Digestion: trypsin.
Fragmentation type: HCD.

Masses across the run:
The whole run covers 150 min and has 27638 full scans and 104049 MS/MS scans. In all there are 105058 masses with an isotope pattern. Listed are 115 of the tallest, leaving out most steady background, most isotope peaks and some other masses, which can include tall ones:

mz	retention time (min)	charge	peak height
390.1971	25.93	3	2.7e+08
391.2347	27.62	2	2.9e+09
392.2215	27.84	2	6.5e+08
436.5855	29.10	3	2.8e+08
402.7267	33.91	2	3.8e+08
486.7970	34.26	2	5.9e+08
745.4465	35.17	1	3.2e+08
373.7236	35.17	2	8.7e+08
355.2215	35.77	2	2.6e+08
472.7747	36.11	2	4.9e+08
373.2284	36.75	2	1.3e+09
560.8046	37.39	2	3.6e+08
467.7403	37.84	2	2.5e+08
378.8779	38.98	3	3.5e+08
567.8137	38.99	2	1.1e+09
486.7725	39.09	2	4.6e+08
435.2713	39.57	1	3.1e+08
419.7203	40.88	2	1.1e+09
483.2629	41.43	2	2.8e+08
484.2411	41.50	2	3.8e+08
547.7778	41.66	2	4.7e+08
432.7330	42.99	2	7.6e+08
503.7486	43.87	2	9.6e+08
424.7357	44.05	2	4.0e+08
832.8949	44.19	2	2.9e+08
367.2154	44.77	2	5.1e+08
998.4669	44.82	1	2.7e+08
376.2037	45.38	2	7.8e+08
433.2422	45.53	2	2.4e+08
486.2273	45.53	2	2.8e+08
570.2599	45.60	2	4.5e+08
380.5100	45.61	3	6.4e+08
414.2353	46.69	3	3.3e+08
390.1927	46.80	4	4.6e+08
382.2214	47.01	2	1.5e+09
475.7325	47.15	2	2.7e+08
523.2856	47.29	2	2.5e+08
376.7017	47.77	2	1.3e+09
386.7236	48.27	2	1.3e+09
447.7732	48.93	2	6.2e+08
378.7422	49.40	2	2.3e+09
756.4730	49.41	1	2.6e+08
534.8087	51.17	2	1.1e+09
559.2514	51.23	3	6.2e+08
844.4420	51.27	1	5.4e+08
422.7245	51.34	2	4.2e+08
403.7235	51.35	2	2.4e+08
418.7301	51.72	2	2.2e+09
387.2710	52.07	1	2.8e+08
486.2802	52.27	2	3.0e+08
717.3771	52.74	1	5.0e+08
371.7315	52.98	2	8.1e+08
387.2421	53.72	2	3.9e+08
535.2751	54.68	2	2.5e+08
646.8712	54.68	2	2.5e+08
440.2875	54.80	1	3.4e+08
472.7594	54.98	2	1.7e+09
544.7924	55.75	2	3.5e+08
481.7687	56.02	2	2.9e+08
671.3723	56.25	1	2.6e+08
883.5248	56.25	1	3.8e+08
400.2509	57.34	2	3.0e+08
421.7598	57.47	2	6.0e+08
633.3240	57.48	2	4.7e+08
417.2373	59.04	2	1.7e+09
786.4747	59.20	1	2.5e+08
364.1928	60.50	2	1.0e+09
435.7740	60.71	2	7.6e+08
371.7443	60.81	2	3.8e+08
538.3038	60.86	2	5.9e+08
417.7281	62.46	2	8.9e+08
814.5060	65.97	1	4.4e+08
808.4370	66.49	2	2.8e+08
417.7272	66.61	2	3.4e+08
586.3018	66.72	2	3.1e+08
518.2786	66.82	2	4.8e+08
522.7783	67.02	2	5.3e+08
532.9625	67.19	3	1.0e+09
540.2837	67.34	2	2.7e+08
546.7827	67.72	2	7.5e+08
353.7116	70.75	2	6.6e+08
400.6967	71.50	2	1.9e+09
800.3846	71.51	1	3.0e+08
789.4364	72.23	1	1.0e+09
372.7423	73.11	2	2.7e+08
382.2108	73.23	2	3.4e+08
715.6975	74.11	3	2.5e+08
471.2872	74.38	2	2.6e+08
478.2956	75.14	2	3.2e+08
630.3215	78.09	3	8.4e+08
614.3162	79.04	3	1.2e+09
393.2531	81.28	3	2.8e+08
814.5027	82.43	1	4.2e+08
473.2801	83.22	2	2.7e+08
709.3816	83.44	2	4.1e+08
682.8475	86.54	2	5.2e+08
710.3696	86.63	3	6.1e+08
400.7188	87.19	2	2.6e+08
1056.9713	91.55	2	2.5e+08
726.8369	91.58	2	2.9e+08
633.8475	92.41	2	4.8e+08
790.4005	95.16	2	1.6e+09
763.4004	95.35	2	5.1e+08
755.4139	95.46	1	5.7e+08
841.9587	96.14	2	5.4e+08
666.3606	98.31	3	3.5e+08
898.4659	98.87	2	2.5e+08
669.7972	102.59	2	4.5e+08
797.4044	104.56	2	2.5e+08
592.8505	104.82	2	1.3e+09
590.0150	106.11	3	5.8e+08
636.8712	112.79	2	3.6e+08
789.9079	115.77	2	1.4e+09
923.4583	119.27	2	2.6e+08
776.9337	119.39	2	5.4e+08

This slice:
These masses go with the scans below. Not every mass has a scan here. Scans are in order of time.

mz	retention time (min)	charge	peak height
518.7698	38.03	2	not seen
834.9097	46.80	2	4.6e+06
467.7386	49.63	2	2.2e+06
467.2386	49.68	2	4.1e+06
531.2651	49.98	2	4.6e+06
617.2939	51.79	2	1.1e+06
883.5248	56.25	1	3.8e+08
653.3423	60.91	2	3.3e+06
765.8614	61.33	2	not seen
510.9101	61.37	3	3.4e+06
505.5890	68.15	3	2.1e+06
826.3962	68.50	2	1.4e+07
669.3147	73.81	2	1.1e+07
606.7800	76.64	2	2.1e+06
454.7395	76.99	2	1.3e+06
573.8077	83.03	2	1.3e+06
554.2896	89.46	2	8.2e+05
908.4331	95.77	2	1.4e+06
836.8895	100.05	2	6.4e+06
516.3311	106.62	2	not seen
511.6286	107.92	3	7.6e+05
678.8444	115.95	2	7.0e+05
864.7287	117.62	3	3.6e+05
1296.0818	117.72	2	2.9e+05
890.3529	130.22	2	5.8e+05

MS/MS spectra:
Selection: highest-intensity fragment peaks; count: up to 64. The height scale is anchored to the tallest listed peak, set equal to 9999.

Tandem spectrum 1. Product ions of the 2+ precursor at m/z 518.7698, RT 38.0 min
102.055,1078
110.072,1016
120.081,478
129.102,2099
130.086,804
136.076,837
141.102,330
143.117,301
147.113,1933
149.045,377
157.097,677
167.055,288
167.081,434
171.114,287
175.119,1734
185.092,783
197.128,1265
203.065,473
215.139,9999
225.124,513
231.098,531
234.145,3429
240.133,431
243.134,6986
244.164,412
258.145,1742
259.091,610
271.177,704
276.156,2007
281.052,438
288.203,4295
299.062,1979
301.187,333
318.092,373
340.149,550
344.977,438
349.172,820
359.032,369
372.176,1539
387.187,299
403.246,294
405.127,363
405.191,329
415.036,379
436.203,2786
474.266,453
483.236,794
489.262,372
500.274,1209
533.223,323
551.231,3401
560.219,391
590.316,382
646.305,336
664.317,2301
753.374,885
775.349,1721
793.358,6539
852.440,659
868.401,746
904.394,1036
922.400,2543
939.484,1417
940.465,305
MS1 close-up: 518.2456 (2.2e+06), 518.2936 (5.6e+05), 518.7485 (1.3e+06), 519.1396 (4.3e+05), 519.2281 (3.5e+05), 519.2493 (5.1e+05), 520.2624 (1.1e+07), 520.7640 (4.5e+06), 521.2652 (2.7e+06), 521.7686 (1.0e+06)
Proposed peptide: PSVYTSTGPK
How sure: very high, 99%
Peak identities:
y1-H2O	129.102
y1-NH3	130.086
imm(Y)	136.076
y1	147.113
a2	157.097
b2-H2O	167.081
b2	185.092
y2	244.164
y3	301.187
y5	489.262
y6	590.316
y7	753.374
b8-H2O	775.349
b8	793.358
y8	852.440
y9	939.484

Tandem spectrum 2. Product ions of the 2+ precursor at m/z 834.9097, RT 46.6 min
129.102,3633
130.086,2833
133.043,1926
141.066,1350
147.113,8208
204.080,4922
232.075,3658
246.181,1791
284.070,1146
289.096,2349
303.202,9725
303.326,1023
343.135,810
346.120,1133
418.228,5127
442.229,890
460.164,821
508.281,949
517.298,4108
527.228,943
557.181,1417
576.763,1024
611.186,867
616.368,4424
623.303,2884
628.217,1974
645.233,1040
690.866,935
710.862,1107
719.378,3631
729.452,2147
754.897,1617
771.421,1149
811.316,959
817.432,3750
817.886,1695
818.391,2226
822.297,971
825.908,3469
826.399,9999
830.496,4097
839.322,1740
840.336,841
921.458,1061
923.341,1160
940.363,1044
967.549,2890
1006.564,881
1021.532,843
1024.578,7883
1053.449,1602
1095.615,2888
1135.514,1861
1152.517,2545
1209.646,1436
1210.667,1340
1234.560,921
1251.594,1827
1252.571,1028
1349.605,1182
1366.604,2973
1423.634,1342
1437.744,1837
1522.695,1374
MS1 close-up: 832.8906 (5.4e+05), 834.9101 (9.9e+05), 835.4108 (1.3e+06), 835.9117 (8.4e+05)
Proposed peptide: C[+57.0215]AGGNNAGHTIVVDGVK
How sure: very high, 99%
Peak identities:
y1-H2O	129.102
y1-NH3	130.086
a1	133.043
y1	147.113
a2	204.080
b2	232.075
y2	246.181
b3	289.096
y3	303.202
internal-GGNN	343.135
b4	346.120
y4	418.228
b5	460.164
y5	517.298
b11^2	527.228
b6-NH3	557.181
b12^2	576.763
y6	616.368
b7-NH3	628.217
b7	645.233
y14^2	690.866
y15-NH3^2	710.862
y15^2	719.378
y7	729.452
y16^2	754.897
b9-NH3	822.297
parent-H2O^2	825.908
parent-NH3^2	826.399
y8	830.496
b9	839.322
b10-NH3	923.341
b10	940.363
y9	967.549
y10-H2O	1006.564
y10	1024.578
b11	1053.449
y11	1095.615
b12	1152.517
y12	1209.646
b13-NH3	1234.560
b13	1251.594
b14-NH3	1349.605
b14	1366.604
b15	1423.634
y15	1437.744
b16	1522.695

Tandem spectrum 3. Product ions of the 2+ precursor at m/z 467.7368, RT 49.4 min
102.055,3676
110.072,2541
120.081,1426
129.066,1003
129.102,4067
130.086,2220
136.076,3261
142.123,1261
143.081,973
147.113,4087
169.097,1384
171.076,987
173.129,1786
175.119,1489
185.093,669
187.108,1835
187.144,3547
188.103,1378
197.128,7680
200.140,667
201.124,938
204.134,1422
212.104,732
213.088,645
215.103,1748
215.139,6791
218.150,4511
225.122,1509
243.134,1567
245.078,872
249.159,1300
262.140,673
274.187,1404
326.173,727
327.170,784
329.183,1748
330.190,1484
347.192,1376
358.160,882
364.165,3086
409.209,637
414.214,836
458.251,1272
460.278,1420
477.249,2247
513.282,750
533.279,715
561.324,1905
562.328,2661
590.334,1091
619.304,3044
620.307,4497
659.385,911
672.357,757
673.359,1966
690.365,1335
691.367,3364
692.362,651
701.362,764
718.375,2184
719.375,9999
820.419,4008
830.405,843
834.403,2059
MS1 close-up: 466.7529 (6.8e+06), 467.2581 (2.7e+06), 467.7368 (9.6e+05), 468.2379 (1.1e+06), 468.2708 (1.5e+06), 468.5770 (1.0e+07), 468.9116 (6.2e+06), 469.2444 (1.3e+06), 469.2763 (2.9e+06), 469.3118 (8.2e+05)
Proposed peptide: VDEIIC[+57.0215]GK at M+1
How sure: high, 90%
Peak identities:
imm(E)	102.055
y1-H2O	129.102
y1-NH3	130.086
y1	147.113
a2	187.108
y2	204.134
b2	215.103
internal-DEI	358.160
y3	364.165
y4	477.249
y5	590.334
y6-H2O	701.362
y6	719.375
y7	834.403

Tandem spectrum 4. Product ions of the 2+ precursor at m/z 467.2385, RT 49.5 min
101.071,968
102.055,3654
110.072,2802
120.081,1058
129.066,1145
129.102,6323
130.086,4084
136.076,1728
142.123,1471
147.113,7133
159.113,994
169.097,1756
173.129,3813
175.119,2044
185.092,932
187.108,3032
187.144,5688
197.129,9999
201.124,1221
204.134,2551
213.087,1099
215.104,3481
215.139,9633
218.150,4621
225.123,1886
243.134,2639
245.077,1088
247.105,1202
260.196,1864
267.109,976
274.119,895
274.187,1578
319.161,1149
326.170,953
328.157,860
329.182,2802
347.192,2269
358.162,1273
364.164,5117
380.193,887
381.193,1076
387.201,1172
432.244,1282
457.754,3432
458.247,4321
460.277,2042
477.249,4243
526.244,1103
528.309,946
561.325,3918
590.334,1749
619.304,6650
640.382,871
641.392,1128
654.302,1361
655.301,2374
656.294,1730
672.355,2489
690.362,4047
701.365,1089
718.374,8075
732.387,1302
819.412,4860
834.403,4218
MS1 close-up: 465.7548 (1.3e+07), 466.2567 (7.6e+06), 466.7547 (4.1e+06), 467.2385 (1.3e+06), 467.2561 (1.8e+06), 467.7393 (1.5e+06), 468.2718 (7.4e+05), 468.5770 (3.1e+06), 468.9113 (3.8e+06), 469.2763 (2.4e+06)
Proposed peptide: VDEIIC[+57.0215]GK
How sure: very high, 98%
Peak identities:
imm(E)	102.055
y1-H2O	129.102
y1-NH3	130.086
y1	147.113
a2	187.108
y2	204.134
b2	215.104
internal-DEI	358.162
y3	364.164
y4	477.249
y5	590.334
y6-H2O	701.365
y7	834.403

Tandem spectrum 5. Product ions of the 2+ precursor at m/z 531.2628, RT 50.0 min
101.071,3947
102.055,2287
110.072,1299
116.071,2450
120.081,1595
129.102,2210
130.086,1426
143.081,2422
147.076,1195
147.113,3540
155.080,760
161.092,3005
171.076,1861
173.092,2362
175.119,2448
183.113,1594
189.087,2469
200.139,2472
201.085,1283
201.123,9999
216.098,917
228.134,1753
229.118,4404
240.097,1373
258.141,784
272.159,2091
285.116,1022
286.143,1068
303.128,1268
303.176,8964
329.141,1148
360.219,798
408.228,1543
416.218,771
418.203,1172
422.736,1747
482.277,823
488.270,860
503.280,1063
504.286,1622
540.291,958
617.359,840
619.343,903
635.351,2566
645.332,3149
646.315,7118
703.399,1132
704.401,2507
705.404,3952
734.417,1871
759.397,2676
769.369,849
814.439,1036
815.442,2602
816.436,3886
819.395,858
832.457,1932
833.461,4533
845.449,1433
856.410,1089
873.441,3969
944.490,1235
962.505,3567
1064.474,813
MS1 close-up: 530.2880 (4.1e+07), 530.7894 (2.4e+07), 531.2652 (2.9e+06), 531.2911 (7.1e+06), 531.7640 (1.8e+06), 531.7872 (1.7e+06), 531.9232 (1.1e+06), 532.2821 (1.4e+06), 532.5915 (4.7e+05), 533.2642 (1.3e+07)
Proposed peptide: STNLDLDQR
How sure: very high, 99%
Peak identities:
imm(Q)	101.071
a2	161.092
b2-H2O	171.076
y1	175.119
b2	189.087
b3-H2O	285.116
b3	303.128
y2	303.176
b4	416.218
y3	418.203
y5	646.315
y6	759.397
y7-NH3	856.410
y7	873.441

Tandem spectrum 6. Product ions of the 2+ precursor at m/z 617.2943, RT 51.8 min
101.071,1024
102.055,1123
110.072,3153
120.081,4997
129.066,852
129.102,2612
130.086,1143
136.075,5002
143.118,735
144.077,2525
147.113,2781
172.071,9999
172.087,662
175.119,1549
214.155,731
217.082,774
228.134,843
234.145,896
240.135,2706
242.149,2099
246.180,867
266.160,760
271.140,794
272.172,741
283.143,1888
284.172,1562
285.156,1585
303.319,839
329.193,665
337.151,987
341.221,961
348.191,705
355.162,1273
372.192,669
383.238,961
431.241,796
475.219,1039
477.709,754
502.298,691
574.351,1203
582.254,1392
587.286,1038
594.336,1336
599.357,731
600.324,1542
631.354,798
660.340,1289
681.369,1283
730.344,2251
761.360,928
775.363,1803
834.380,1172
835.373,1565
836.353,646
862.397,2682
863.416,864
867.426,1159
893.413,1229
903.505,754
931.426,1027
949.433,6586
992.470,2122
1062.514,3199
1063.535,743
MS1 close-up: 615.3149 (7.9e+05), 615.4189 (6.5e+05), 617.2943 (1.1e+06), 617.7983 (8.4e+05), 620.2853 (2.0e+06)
Proposed peptide: [+43.0058]-QISSDTQFHK
How sure: high, 90%
Peak identities:
imm(Q)	101.071
imm(H)	110.072
imm(F)	120.081
y1-H2O	129.102
y1-NH3	130.086
a1	144.077
y1	147.113
b1	172.071
internal-DT	217.082
y2-H2O	266.160
y2	284.172
b2	285.156
b3-NH3	355.162
b3	372.192
y3	431.241
y8^2	475.219
y5	660.340
y6	775.363
y7	862.397
y8-H2O	931.426
y8	949.433
y9	1062.514

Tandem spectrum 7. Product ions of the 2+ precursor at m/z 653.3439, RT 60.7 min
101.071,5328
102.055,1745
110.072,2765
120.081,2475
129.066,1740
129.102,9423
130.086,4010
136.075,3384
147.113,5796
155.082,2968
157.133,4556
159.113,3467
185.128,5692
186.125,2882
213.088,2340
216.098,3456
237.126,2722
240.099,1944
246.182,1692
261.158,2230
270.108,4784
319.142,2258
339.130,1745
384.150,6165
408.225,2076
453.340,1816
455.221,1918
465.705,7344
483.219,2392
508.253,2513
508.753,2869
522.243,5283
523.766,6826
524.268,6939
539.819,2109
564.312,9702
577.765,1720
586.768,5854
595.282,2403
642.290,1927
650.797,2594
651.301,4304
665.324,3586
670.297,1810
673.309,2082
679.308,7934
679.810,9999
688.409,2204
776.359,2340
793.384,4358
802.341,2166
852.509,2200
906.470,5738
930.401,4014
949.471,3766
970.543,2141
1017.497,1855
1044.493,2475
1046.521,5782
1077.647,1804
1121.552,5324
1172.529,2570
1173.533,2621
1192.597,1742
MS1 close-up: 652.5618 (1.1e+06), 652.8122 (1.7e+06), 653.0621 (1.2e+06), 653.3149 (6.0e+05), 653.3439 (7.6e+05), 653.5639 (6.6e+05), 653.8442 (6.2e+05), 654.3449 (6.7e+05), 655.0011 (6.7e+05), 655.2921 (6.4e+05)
Proposed peptide: IASQLQEQFNK
How sure: very high, 99%
Peak identities:
imm(Q)	101.071
imm(E)	102.055
imm(F)	120.081
y1-H2O	129.102
y1-NH3	130.086
y1	147.113
a2	157.133
b2	185.128
y2	261.158
y3	408.225
y5	665.324
y6-NH3	776.359
y6	793.384
y7	906.470
y8-NH3	1017.497
y9	1121.552
y10	1192.597

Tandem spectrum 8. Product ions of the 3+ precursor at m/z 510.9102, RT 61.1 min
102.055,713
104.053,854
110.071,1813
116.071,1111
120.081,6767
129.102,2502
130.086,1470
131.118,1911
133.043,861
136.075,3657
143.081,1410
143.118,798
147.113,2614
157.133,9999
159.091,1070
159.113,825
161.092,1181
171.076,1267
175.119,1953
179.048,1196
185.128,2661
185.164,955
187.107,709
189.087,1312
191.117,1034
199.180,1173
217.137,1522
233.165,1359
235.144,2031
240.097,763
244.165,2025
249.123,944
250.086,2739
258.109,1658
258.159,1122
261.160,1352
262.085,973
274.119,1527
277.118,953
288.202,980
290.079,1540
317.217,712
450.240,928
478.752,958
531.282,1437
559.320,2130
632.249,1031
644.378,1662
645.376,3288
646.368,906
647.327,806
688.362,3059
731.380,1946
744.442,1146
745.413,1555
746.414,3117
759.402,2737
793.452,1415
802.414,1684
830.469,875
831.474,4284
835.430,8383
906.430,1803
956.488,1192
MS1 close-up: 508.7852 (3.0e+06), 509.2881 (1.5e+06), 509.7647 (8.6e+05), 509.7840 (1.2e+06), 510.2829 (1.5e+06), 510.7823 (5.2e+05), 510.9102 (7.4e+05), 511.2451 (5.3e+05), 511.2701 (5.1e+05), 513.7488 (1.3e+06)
Proposed peptide: C[+57.0215]EWVGPAGAGHYVK
How sure: high, 90%
Peak identities:
imm(E)	102.055
imm(H)	110.071
y1-H2O	129.102
y1-NH3	130.086
a1	133.043
imm(Y)	136.075
y1	147.113
imm(W)	159.091
a2	262.085
b2	290.079
y9^2	450.240
y10^2	478.752
b5	632.249
y7	731.380
y8	802.414
y10	956.488

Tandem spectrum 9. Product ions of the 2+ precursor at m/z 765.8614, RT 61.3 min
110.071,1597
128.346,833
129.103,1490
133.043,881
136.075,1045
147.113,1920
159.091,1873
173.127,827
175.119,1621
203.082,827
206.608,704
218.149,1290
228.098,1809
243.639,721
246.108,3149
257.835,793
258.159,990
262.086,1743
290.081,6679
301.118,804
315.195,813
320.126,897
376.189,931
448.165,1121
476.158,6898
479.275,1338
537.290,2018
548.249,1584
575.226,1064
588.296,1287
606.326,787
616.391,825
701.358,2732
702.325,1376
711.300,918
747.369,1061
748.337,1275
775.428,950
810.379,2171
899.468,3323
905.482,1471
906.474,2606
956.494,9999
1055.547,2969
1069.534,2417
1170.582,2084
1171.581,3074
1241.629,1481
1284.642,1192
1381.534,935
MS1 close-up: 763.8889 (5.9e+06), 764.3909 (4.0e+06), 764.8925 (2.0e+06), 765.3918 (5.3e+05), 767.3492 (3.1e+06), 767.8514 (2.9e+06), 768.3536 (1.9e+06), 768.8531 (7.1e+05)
Same neutral mass as scan 8, in a different charge state and at about the same time. Shared peaks include that scan's b2, y1 and y10.
Proposed peptide: C[+57.0215]EWVGPAGAGHYVK
How sure: high, 90%
Peak identities:
imm(H)	110.071
y1-H2O	129.103
a1	133.043
imm(Y)	136.075
y1	147.113
imm(W)	159.091
a2	262.086
b2	290.081
a3	448.165
b3	476.158
b4	575.226
b6-H2O	711.300
y9	899.468
y10	956.494
y11	1055.547
y12	1241.629

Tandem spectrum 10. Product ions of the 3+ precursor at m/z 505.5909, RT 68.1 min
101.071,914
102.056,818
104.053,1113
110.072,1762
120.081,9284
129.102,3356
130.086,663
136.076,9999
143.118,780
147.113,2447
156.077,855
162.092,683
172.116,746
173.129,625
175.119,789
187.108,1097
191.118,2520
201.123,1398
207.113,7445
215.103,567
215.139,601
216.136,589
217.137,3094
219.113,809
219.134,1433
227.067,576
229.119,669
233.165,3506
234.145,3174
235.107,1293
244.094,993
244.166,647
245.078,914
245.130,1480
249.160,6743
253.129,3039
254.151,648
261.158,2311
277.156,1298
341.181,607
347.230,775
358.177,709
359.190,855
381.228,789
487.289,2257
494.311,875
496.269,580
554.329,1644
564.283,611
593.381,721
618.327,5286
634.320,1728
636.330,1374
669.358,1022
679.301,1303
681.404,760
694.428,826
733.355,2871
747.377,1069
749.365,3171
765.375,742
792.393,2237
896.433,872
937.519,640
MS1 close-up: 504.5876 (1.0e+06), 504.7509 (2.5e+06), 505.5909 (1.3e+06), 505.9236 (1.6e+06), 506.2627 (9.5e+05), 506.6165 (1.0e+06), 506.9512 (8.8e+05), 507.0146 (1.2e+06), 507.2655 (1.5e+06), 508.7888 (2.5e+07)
Proposed peptide: SFEDVNETVIKPH
How sure: high, 90%
Peak identities:
imm(E)	102.056
imm(H)	110.072
imm(F)	120.081
y1	156.077
y3^2	191.118
a2	207.113
b2	235.107
y2	253.129
y3	381.228
y4	494.311
y5	593.381
y6	694.428
y8	937.519

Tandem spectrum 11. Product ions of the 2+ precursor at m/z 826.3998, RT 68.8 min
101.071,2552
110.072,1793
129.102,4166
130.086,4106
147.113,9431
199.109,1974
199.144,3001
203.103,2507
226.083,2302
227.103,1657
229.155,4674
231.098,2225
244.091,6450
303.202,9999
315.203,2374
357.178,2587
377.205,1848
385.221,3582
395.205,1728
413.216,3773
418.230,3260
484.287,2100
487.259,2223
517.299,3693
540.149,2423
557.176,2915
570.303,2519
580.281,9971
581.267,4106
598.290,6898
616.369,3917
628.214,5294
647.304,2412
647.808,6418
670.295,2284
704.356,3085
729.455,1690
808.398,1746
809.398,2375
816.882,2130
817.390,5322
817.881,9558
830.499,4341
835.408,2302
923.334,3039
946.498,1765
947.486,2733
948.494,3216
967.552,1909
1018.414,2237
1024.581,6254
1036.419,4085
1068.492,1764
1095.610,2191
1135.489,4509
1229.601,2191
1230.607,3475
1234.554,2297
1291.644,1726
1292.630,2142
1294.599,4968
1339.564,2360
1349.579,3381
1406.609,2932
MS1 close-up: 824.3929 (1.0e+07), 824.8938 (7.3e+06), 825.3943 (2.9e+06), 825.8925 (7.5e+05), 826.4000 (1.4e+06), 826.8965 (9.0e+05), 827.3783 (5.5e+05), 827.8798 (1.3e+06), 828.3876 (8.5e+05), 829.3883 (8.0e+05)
Proposed peptide: C[+57.0215]AGGNN[-17.0265]AGHTIVVDGVK
How sure: low, 45%
Competing matches: C[+57.0215]AGGN[-17.0265]NAGHTIVVDGVK (very low, 30%)
Peak identities (top candidate):
imm(H)	110.072
y1-H2O	129.102
y1-NH3	130.086
y1	147.113
internal-VV	199.144
internal-N[-17.0265]AG	226.083
y2-NH3	229.155
y3	303.202
y4	418.230
y9^2	484.287
y5	517.299
b6-NH3	540.149
b6	557.176
y6	616.369
b7	628.214
y7	729.455
parent-H2O^2	817.390
parent-NH3^2	817.881
y8	830.499
b10	923.334
y9	967.552
b11-H2O	1018.414
y10	1024.581
b11	1036.419
y11	1095.610
b12	1135.489
b13	1234.554
b14	1349.579
b15	1406.609

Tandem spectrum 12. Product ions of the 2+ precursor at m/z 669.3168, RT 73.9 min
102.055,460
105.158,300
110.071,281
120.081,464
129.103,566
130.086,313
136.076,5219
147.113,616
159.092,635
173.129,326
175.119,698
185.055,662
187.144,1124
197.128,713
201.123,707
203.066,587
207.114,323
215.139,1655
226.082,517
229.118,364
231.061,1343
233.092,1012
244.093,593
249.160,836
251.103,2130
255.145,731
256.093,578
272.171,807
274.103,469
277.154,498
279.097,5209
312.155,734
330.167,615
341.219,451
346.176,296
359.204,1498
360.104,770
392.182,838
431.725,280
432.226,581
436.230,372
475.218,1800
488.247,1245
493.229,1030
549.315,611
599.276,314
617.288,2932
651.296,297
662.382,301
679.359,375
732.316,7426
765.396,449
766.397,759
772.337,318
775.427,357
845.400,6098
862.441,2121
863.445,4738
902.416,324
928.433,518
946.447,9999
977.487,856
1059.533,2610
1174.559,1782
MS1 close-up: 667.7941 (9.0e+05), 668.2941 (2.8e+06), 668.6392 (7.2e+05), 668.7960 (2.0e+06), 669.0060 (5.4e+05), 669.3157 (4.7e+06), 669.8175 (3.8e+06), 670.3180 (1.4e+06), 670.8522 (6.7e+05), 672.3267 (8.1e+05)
Proposed peptide: YDITIDEESPR
How sure: very high, 99%
Peak identities:
imm(E)	102.055
imm(Y)	136.076
y1	175.119
internal-IT-CO	187.144
internal-IT-H2O	197.128
internal-DI-CO	201.123
internal-IT	215.139
internal-DI	229.118
a2	251.103
y2-NH3	255.145
y2	272.171
b2	279.097
internal-DIT-H2O	312.155
internal-DIT	330.167
y3	359.204
b3	392.182
b4-H2O	475.218
y4	488.247
b4	493.229
y5-H2O	599.276
y5	617.288
y6	732.316
y7	845.400
y8-H2O	928.433
y8	946.447
y9	1059.533
y10	1174.559

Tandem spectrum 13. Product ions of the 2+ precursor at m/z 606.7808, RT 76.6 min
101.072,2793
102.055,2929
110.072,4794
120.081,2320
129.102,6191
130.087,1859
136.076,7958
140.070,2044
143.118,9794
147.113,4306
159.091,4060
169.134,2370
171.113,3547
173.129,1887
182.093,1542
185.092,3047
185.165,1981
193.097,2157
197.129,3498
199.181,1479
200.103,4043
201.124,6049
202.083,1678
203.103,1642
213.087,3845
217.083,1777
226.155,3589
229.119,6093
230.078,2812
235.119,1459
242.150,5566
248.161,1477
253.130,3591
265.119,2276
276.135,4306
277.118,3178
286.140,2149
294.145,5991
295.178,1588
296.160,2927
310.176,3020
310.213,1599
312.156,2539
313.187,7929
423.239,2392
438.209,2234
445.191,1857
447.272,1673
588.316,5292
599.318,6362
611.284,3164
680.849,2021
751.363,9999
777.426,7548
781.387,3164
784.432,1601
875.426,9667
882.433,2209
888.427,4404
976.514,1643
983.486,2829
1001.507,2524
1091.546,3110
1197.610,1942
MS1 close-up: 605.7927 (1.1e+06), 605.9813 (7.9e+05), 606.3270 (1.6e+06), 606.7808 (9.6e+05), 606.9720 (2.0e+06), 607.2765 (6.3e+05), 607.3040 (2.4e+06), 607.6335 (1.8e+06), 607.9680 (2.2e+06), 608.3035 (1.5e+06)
Proposed peptide: NDTTGIWDYK
How sure: very high, 99%
Peak identities:
y1-H2O	129.102
y1-NH3	130.087
imm(Y)	136.076
y1	147.113
imm(W)	159.091
a2	202.083
b2	230.078
y2	310.176
y4	611.284
y6	781.387
y7	882.433
y8	983.486

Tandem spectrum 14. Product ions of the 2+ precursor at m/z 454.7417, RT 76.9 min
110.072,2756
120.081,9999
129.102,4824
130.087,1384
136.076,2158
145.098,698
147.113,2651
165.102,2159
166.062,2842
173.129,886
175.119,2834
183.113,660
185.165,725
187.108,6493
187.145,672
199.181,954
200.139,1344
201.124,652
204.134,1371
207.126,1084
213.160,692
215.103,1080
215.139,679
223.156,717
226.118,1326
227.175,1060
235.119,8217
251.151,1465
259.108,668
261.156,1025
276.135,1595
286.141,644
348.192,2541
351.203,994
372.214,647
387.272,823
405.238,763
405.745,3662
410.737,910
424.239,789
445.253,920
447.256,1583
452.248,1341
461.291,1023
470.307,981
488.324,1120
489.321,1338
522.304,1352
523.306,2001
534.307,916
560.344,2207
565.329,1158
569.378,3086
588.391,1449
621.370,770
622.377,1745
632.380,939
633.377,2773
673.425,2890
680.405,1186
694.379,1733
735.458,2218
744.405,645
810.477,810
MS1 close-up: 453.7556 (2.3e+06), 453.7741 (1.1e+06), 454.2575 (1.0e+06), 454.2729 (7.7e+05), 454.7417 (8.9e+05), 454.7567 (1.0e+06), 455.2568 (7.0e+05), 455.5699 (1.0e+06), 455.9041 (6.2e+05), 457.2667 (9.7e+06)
Proposed peptide: DVEITFGK
How sure: very high, 99%
Peak identities:
imm(F)	120.081
y1-H2O	129.102
y1-NH3	130.087
y1	147.113
a2	187.108
y2	204.134
b2	215.103
y3	351.203
y4	452.248
y5	565.329
y6	694.379

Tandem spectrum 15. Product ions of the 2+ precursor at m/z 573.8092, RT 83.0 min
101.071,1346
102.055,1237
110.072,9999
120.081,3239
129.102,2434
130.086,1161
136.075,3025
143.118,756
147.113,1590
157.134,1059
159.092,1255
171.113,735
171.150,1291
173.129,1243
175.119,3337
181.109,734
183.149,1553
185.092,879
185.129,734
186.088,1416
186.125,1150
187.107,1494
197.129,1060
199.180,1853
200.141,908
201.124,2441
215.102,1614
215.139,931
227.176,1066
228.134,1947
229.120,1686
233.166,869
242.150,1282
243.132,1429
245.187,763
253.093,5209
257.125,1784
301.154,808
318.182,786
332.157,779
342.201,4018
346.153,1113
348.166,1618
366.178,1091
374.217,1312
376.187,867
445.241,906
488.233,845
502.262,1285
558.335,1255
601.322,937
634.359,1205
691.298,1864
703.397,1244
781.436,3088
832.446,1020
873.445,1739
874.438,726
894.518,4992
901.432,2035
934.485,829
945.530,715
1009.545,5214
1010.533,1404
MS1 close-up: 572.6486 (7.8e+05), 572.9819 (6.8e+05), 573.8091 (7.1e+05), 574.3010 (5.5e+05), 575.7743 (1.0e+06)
Proposed peptide: HDIFLQFAR
How sure: very high, 99%
Peak identities:
imm(Q)	101.071
imm(H)	110.072
imm(F)	120.081
y1	175.119
b2	253.093
b4^2	257.125
b3-H2O	348.166
b3	366.178
internal-DIF	376.187
y5	634.359
y6	781.436
y7	894.518
y8	1009.545

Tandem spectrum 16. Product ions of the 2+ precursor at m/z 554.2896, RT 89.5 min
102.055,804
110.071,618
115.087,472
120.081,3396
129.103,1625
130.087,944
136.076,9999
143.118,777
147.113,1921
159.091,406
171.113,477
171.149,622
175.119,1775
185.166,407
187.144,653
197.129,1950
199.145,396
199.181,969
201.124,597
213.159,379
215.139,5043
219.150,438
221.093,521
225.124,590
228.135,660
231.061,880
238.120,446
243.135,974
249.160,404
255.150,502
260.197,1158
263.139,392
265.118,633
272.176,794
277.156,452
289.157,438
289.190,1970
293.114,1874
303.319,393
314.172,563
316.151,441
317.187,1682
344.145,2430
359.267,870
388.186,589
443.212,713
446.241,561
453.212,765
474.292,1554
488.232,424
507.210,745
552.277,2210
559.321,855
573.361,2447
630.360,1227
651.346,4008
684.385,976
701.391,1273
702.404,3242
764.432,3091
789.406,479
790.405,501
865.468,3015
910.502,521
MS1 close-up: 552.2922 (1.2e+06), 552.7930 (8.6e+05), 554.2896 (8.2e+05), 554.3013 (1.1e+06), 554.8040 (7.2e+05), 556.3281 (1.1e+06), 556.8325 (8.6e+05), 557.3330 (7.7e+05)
Proposed peptide: DDILVVYDR
How sure: very high, 99%
Peak identities:
imm(Y)	136.076
y1	175.119
b2	231.061
a3	316.151
b3	344.145
y3	453.212
y4	552.277
y5	651.346
y6	764.432

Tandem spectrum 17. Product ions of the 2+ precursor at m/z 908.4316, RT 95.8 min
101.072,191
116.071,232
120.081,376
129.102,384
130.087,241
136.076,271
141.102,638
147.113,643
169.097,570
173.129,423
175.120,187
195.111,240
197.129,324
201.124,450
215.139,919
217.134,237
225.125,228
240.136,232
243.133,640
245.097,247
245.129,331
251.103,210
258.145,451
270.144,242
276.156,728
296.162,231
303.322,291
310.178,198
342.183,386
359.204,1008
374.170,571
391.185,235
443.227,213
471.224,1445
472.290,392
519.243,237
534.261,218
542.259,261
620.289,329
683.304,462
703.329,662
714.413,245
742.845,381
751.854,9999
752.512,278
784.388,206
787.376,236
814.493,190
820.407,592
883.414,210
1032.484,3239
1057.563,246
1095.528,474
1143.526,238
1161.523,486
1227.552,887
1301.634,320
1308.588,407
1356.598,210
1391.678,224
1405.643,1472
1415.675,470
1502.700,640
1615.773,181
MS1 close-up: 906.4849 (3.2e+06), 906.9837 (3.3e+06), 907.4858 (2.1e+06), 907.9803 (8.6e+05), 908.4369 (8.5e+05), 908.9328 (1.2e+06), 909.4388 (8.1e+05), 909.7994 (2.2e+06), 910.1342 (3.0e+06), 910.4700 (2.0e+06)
Proposed peptide: EIAPPFEPDSLTQDEK
How sure: very high, 99%
Peak identities:
imm(Q)	101.072
imm(F)	120.081
y1-H2O	129.102
y1-NH3	130.087
internal-AP-CO	141.102
y1	147.113
internal-AP	169.097
internal-SL-CO	173.129
internal-PP	195.111
internal-SL	201.124
a2	215.139
internal-PF-CO	217.134
b2-H2O	225.125
b2	243.133
internal-PF	245.129
y2-H2O	258.145
y2	276.156
b3-H2O	296.162
internal-PPF	342.183
internal-PFE	374.170
y3	391.185
internal-PPFE	471.224
y4	519.243
y5	620.289
internal-PPFEPD	683.304
y12^2	703.329
y13-H2O^2	742.845
y13^2	751.854
b7	784.388
y14^2	787.376
y7	820.407
y9	1032.484
y10-H2O	1143.526
y10	1161.523
y11	1308.588
y12	1405.643
y13	1502.700

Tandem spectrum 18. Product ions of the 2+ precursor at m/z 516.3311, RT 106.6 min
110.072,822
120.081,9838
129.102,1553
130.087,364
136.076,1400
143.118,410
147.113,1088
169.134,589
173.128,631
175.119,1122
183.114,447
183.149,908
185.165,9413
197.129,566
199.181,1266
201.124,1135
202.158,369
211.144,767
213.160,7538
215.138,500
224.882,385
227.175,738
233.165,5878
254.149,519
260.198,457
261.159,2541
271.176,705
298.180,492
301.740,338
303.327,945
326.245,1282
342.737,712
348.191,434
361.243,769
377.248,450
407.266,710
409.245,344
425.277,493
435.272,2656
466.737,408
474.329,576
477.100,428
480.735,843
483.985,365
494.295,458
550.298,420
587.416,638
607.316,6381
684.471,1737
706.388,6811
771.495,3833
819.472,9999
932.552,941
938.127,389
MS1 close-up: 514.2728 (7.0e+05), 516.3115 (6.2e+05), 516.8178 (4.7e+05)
Proposed peptide: FLSPLLTLK
How sure: very high, 99%
Peak identities:
imm(F)	120.081
y1-H2O	129.102
y1-NH3	130.087
y1	147.113
a2	233.165
y2	260.198
b2	261.159
y6^2	342.737
b3	348.191
y3	361.243
y7-H2O^2	377.248
internal-PLLT	425.277
y4	474.329
y5	587.416
y6	684.471
y7	771.495

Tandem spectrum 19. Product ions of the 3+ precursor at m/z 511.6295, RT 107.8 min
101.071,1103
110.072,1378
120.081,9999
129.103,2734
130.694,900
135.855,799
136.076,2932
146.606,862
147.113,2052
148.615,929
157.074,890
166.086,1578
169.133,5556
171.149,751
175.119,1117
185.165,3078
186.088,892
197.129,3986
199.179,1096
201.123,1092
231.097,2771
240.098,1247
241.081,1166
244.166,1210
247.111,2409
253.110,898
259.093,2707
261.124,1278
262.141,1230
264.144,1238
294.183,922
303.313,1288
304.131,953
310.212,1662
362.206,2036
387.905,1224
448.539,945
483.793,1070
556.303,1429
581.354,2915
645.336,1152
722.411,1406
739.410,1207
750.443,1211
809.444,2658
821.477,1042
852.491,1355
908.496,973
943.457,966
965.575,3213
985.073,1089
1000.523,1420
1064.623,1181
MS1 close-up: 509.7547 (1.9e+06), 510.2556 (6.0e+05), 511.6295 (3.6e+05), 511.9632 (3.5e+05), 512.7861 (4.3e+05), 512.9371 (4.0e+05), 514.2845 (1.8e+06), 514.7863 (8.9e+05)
Proposed peptide: EEIPVLLNHILDK
How sure: very high, 99%
Peak identities:
imm(H)	110.072
y1-H2O	129.103
y1	147.113
a2	231.097
b2-H2O	241.081
b2	259.093
y2	262.141
internal-IPV	310.212
y10^3	387.905
y10^2	581.354
y6	739.410
y7	852.491
b8	908.496
y8	965.575

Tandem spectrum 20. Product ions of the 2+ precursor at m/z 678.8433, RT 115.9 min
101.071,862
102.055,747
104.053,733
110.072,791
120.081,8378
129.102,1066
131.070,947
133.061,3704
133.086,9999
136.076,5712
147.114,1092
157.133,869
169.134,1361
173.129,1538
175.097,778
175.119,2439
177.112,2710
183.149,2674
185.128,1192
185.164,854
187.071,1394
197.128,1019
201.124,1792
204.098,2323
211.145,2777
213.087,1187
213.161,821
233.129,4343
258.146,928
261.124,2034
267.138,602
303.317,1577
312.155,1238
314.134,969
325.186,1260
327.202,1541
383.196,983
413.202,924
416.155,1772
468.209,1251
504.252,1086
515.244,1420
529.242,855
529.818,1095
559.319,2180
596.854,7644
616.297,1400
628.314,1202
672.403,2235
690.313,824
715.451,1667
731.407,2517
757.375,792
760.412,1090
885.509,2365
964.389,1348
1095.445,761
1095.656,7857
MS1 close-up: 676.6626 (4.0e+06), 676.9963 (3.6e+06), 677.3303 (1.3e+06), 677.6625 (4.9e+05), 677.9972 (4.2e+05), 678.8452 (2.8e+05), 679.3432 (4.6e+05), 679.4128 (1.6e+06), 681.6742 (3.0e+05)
Proposed peptide: VINWDITPDVAN
How sure: high, 90%
Peak identities:
y1	133.061
a2	185.164
y2-NH3	187.071
y2	204.098
b2	213.161
b3	327.202
y5	515.244
y6	616.297
b5	628.314

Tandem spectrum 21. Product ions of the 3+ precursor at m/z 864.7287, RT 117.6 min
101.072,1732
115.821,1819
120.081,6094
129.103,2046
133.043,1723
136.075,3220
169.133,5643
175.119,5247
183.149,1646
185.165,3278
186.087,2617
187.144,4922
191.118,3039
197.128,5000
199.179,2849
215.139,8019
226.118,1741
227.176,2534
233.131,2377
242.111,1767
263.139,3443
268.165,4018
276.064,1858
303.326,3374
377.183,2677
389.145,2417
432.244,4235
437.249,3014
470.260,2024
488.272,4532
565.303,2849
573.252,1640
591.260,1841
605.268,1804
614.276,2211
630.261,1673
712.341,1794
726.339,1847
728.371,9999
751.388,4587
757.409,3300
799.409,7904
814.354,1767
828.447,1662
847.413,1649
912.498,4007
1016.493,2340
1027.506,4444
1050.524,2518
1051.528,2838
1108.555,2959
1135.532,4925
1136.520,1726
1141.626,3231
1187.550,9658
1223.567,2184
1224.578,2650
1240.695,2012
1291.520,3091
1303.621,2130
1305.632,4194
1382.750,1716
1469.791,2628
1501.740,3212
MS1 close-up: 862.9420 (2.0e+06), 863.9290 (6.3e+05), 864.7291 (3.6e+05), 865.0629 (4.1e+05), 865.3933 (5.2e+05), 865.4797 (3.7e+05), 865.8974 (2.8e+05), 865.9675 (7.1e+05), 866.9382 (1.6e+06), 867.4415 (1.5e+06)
Proposed peptide: TSSDSLGPDTSNEIC[+57.0215]DLAYQYVR at M+1
How sure: high, 90%
Peak identities:
imm(Q)	101.072
imm(C(cam))	133.043
imm(Y)	136.075
y1	175.119
internal-LGP	268.165
y3	437.249
y4	565.303
b6-H2O	573.252
b6	591.260
y5	728.371
y6	799.409
y7	912.498
y8	1027.506
y9	1187.550
b13	1291.520

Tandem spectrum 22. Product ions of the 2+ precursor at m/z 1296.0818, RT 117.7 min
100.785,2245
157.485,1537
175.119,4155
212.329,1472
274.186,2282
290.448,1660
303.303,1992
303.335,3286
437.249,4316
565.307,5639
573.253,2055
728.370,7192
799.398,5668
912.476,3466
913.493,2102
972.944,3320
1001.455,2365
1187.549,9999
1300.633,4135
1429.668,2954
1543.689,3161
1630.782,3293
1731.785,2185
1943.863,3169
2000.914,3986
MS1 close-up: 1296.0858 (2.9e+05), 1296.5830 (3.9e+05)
Proposed peptide: TSSDSLGPDTSNEIC[+57.0215]DLAYQYVR
How sure: very high, 99%
Peak identities:
y1	175.119
y2	274.186
y3	437.249
y4	565.307
b6-H2O	573.253
y5	728.370
y6	799.398
y7	912.476
y9	1187.549
y10	1300.633
y11	1429.668
y14	1731.785
y16	1943.863
y17	2000.914

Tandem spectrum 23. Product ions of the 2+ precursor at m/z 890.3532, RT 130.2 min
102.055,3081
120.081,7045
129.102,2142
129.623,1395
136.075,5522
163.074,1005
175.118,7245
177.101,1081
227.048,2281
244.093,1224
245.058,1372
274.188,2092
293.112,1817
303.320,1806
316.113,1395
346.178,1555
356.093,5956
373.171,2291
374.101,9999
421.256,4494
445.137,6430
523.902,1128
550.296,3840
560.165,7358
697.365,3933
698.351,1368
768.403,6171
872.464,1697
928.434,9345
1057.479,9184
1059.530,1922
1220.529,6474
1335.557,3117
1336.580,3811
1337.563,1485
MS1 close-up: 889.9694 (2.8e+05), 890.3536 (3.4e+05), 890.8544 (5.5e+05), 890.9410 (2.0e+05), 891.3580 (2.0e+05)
Proposed peptide: C[+39.9949]TEADYEC[+57.0215]AFEFVR
How sure: moderate, 75%
Peak identities:
imm(E)	102.055
imm(F)	120.081
imm(Y)	136.075
y1	175.118
b2-H2O	227.048
b2	245.058
y2	274.188
internal-YE	293.112
internal-EAD	316.113
b3-H2O	356.093
b3	374.101
y3	421.256
b4	445.137
y4	550.296
b5	560.165
y5	697.365
y6	768.403
y7	928.434
y8	1057.479
y9	1220.529
y10	1335.557

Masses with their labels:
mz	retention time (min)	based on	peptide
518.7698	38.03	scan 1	PSVYTSTGPK
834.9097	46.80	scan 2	C[+57.0215]AGGNNAGHTIVVDGVK
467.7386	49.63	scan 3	VDEIIC[+57.0215]GK at M+1
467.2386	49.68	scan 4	VDEIIC[+57.0215]GK
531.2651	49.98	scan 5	STNLDLDQR
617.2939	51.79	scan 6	[+43.0058]-QISSDTQFHK
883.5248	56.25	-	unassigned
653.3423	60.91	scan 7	IASQLQEQFNK
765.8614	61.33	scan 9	C[+57.0215]EWVGPAGAGHYVK
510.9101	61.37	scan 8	C[+57.0215]EWVGPAGAGHYVK
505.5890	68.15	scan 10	SFEDVNETVIKPH
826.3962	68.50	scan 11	C[+57.0215]AGGNN[-17.0265]AGHTIVVDGVK (only a guess)
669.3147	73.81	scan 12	YDITIDEESPR
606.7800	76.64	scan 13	NDTTGIWDYK
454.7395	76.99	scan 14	DVEITFGK
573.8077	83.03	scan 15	HDIFLQFAR
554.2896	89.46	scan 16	DDILVVYDR
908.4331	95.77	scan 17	EIAPPFEPDSLTQDEK
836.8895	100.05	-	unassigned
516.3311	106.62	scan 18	FLSPLLTLK
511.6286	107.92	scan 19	EEIPVLLNHILDK
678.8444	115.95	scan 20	VINWDITPDVAN
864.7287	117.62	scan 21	TSSDSLGPDTSNEIC[+57.0215]DLAYQYVR at M+1
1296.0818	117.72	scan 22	TSSDSLGPDTSNEIC[+57.0215]DLAYQYVR
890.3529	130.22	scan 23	C[+39.9949]TEADYEC[+57.0215]AFEFVR (uncertain)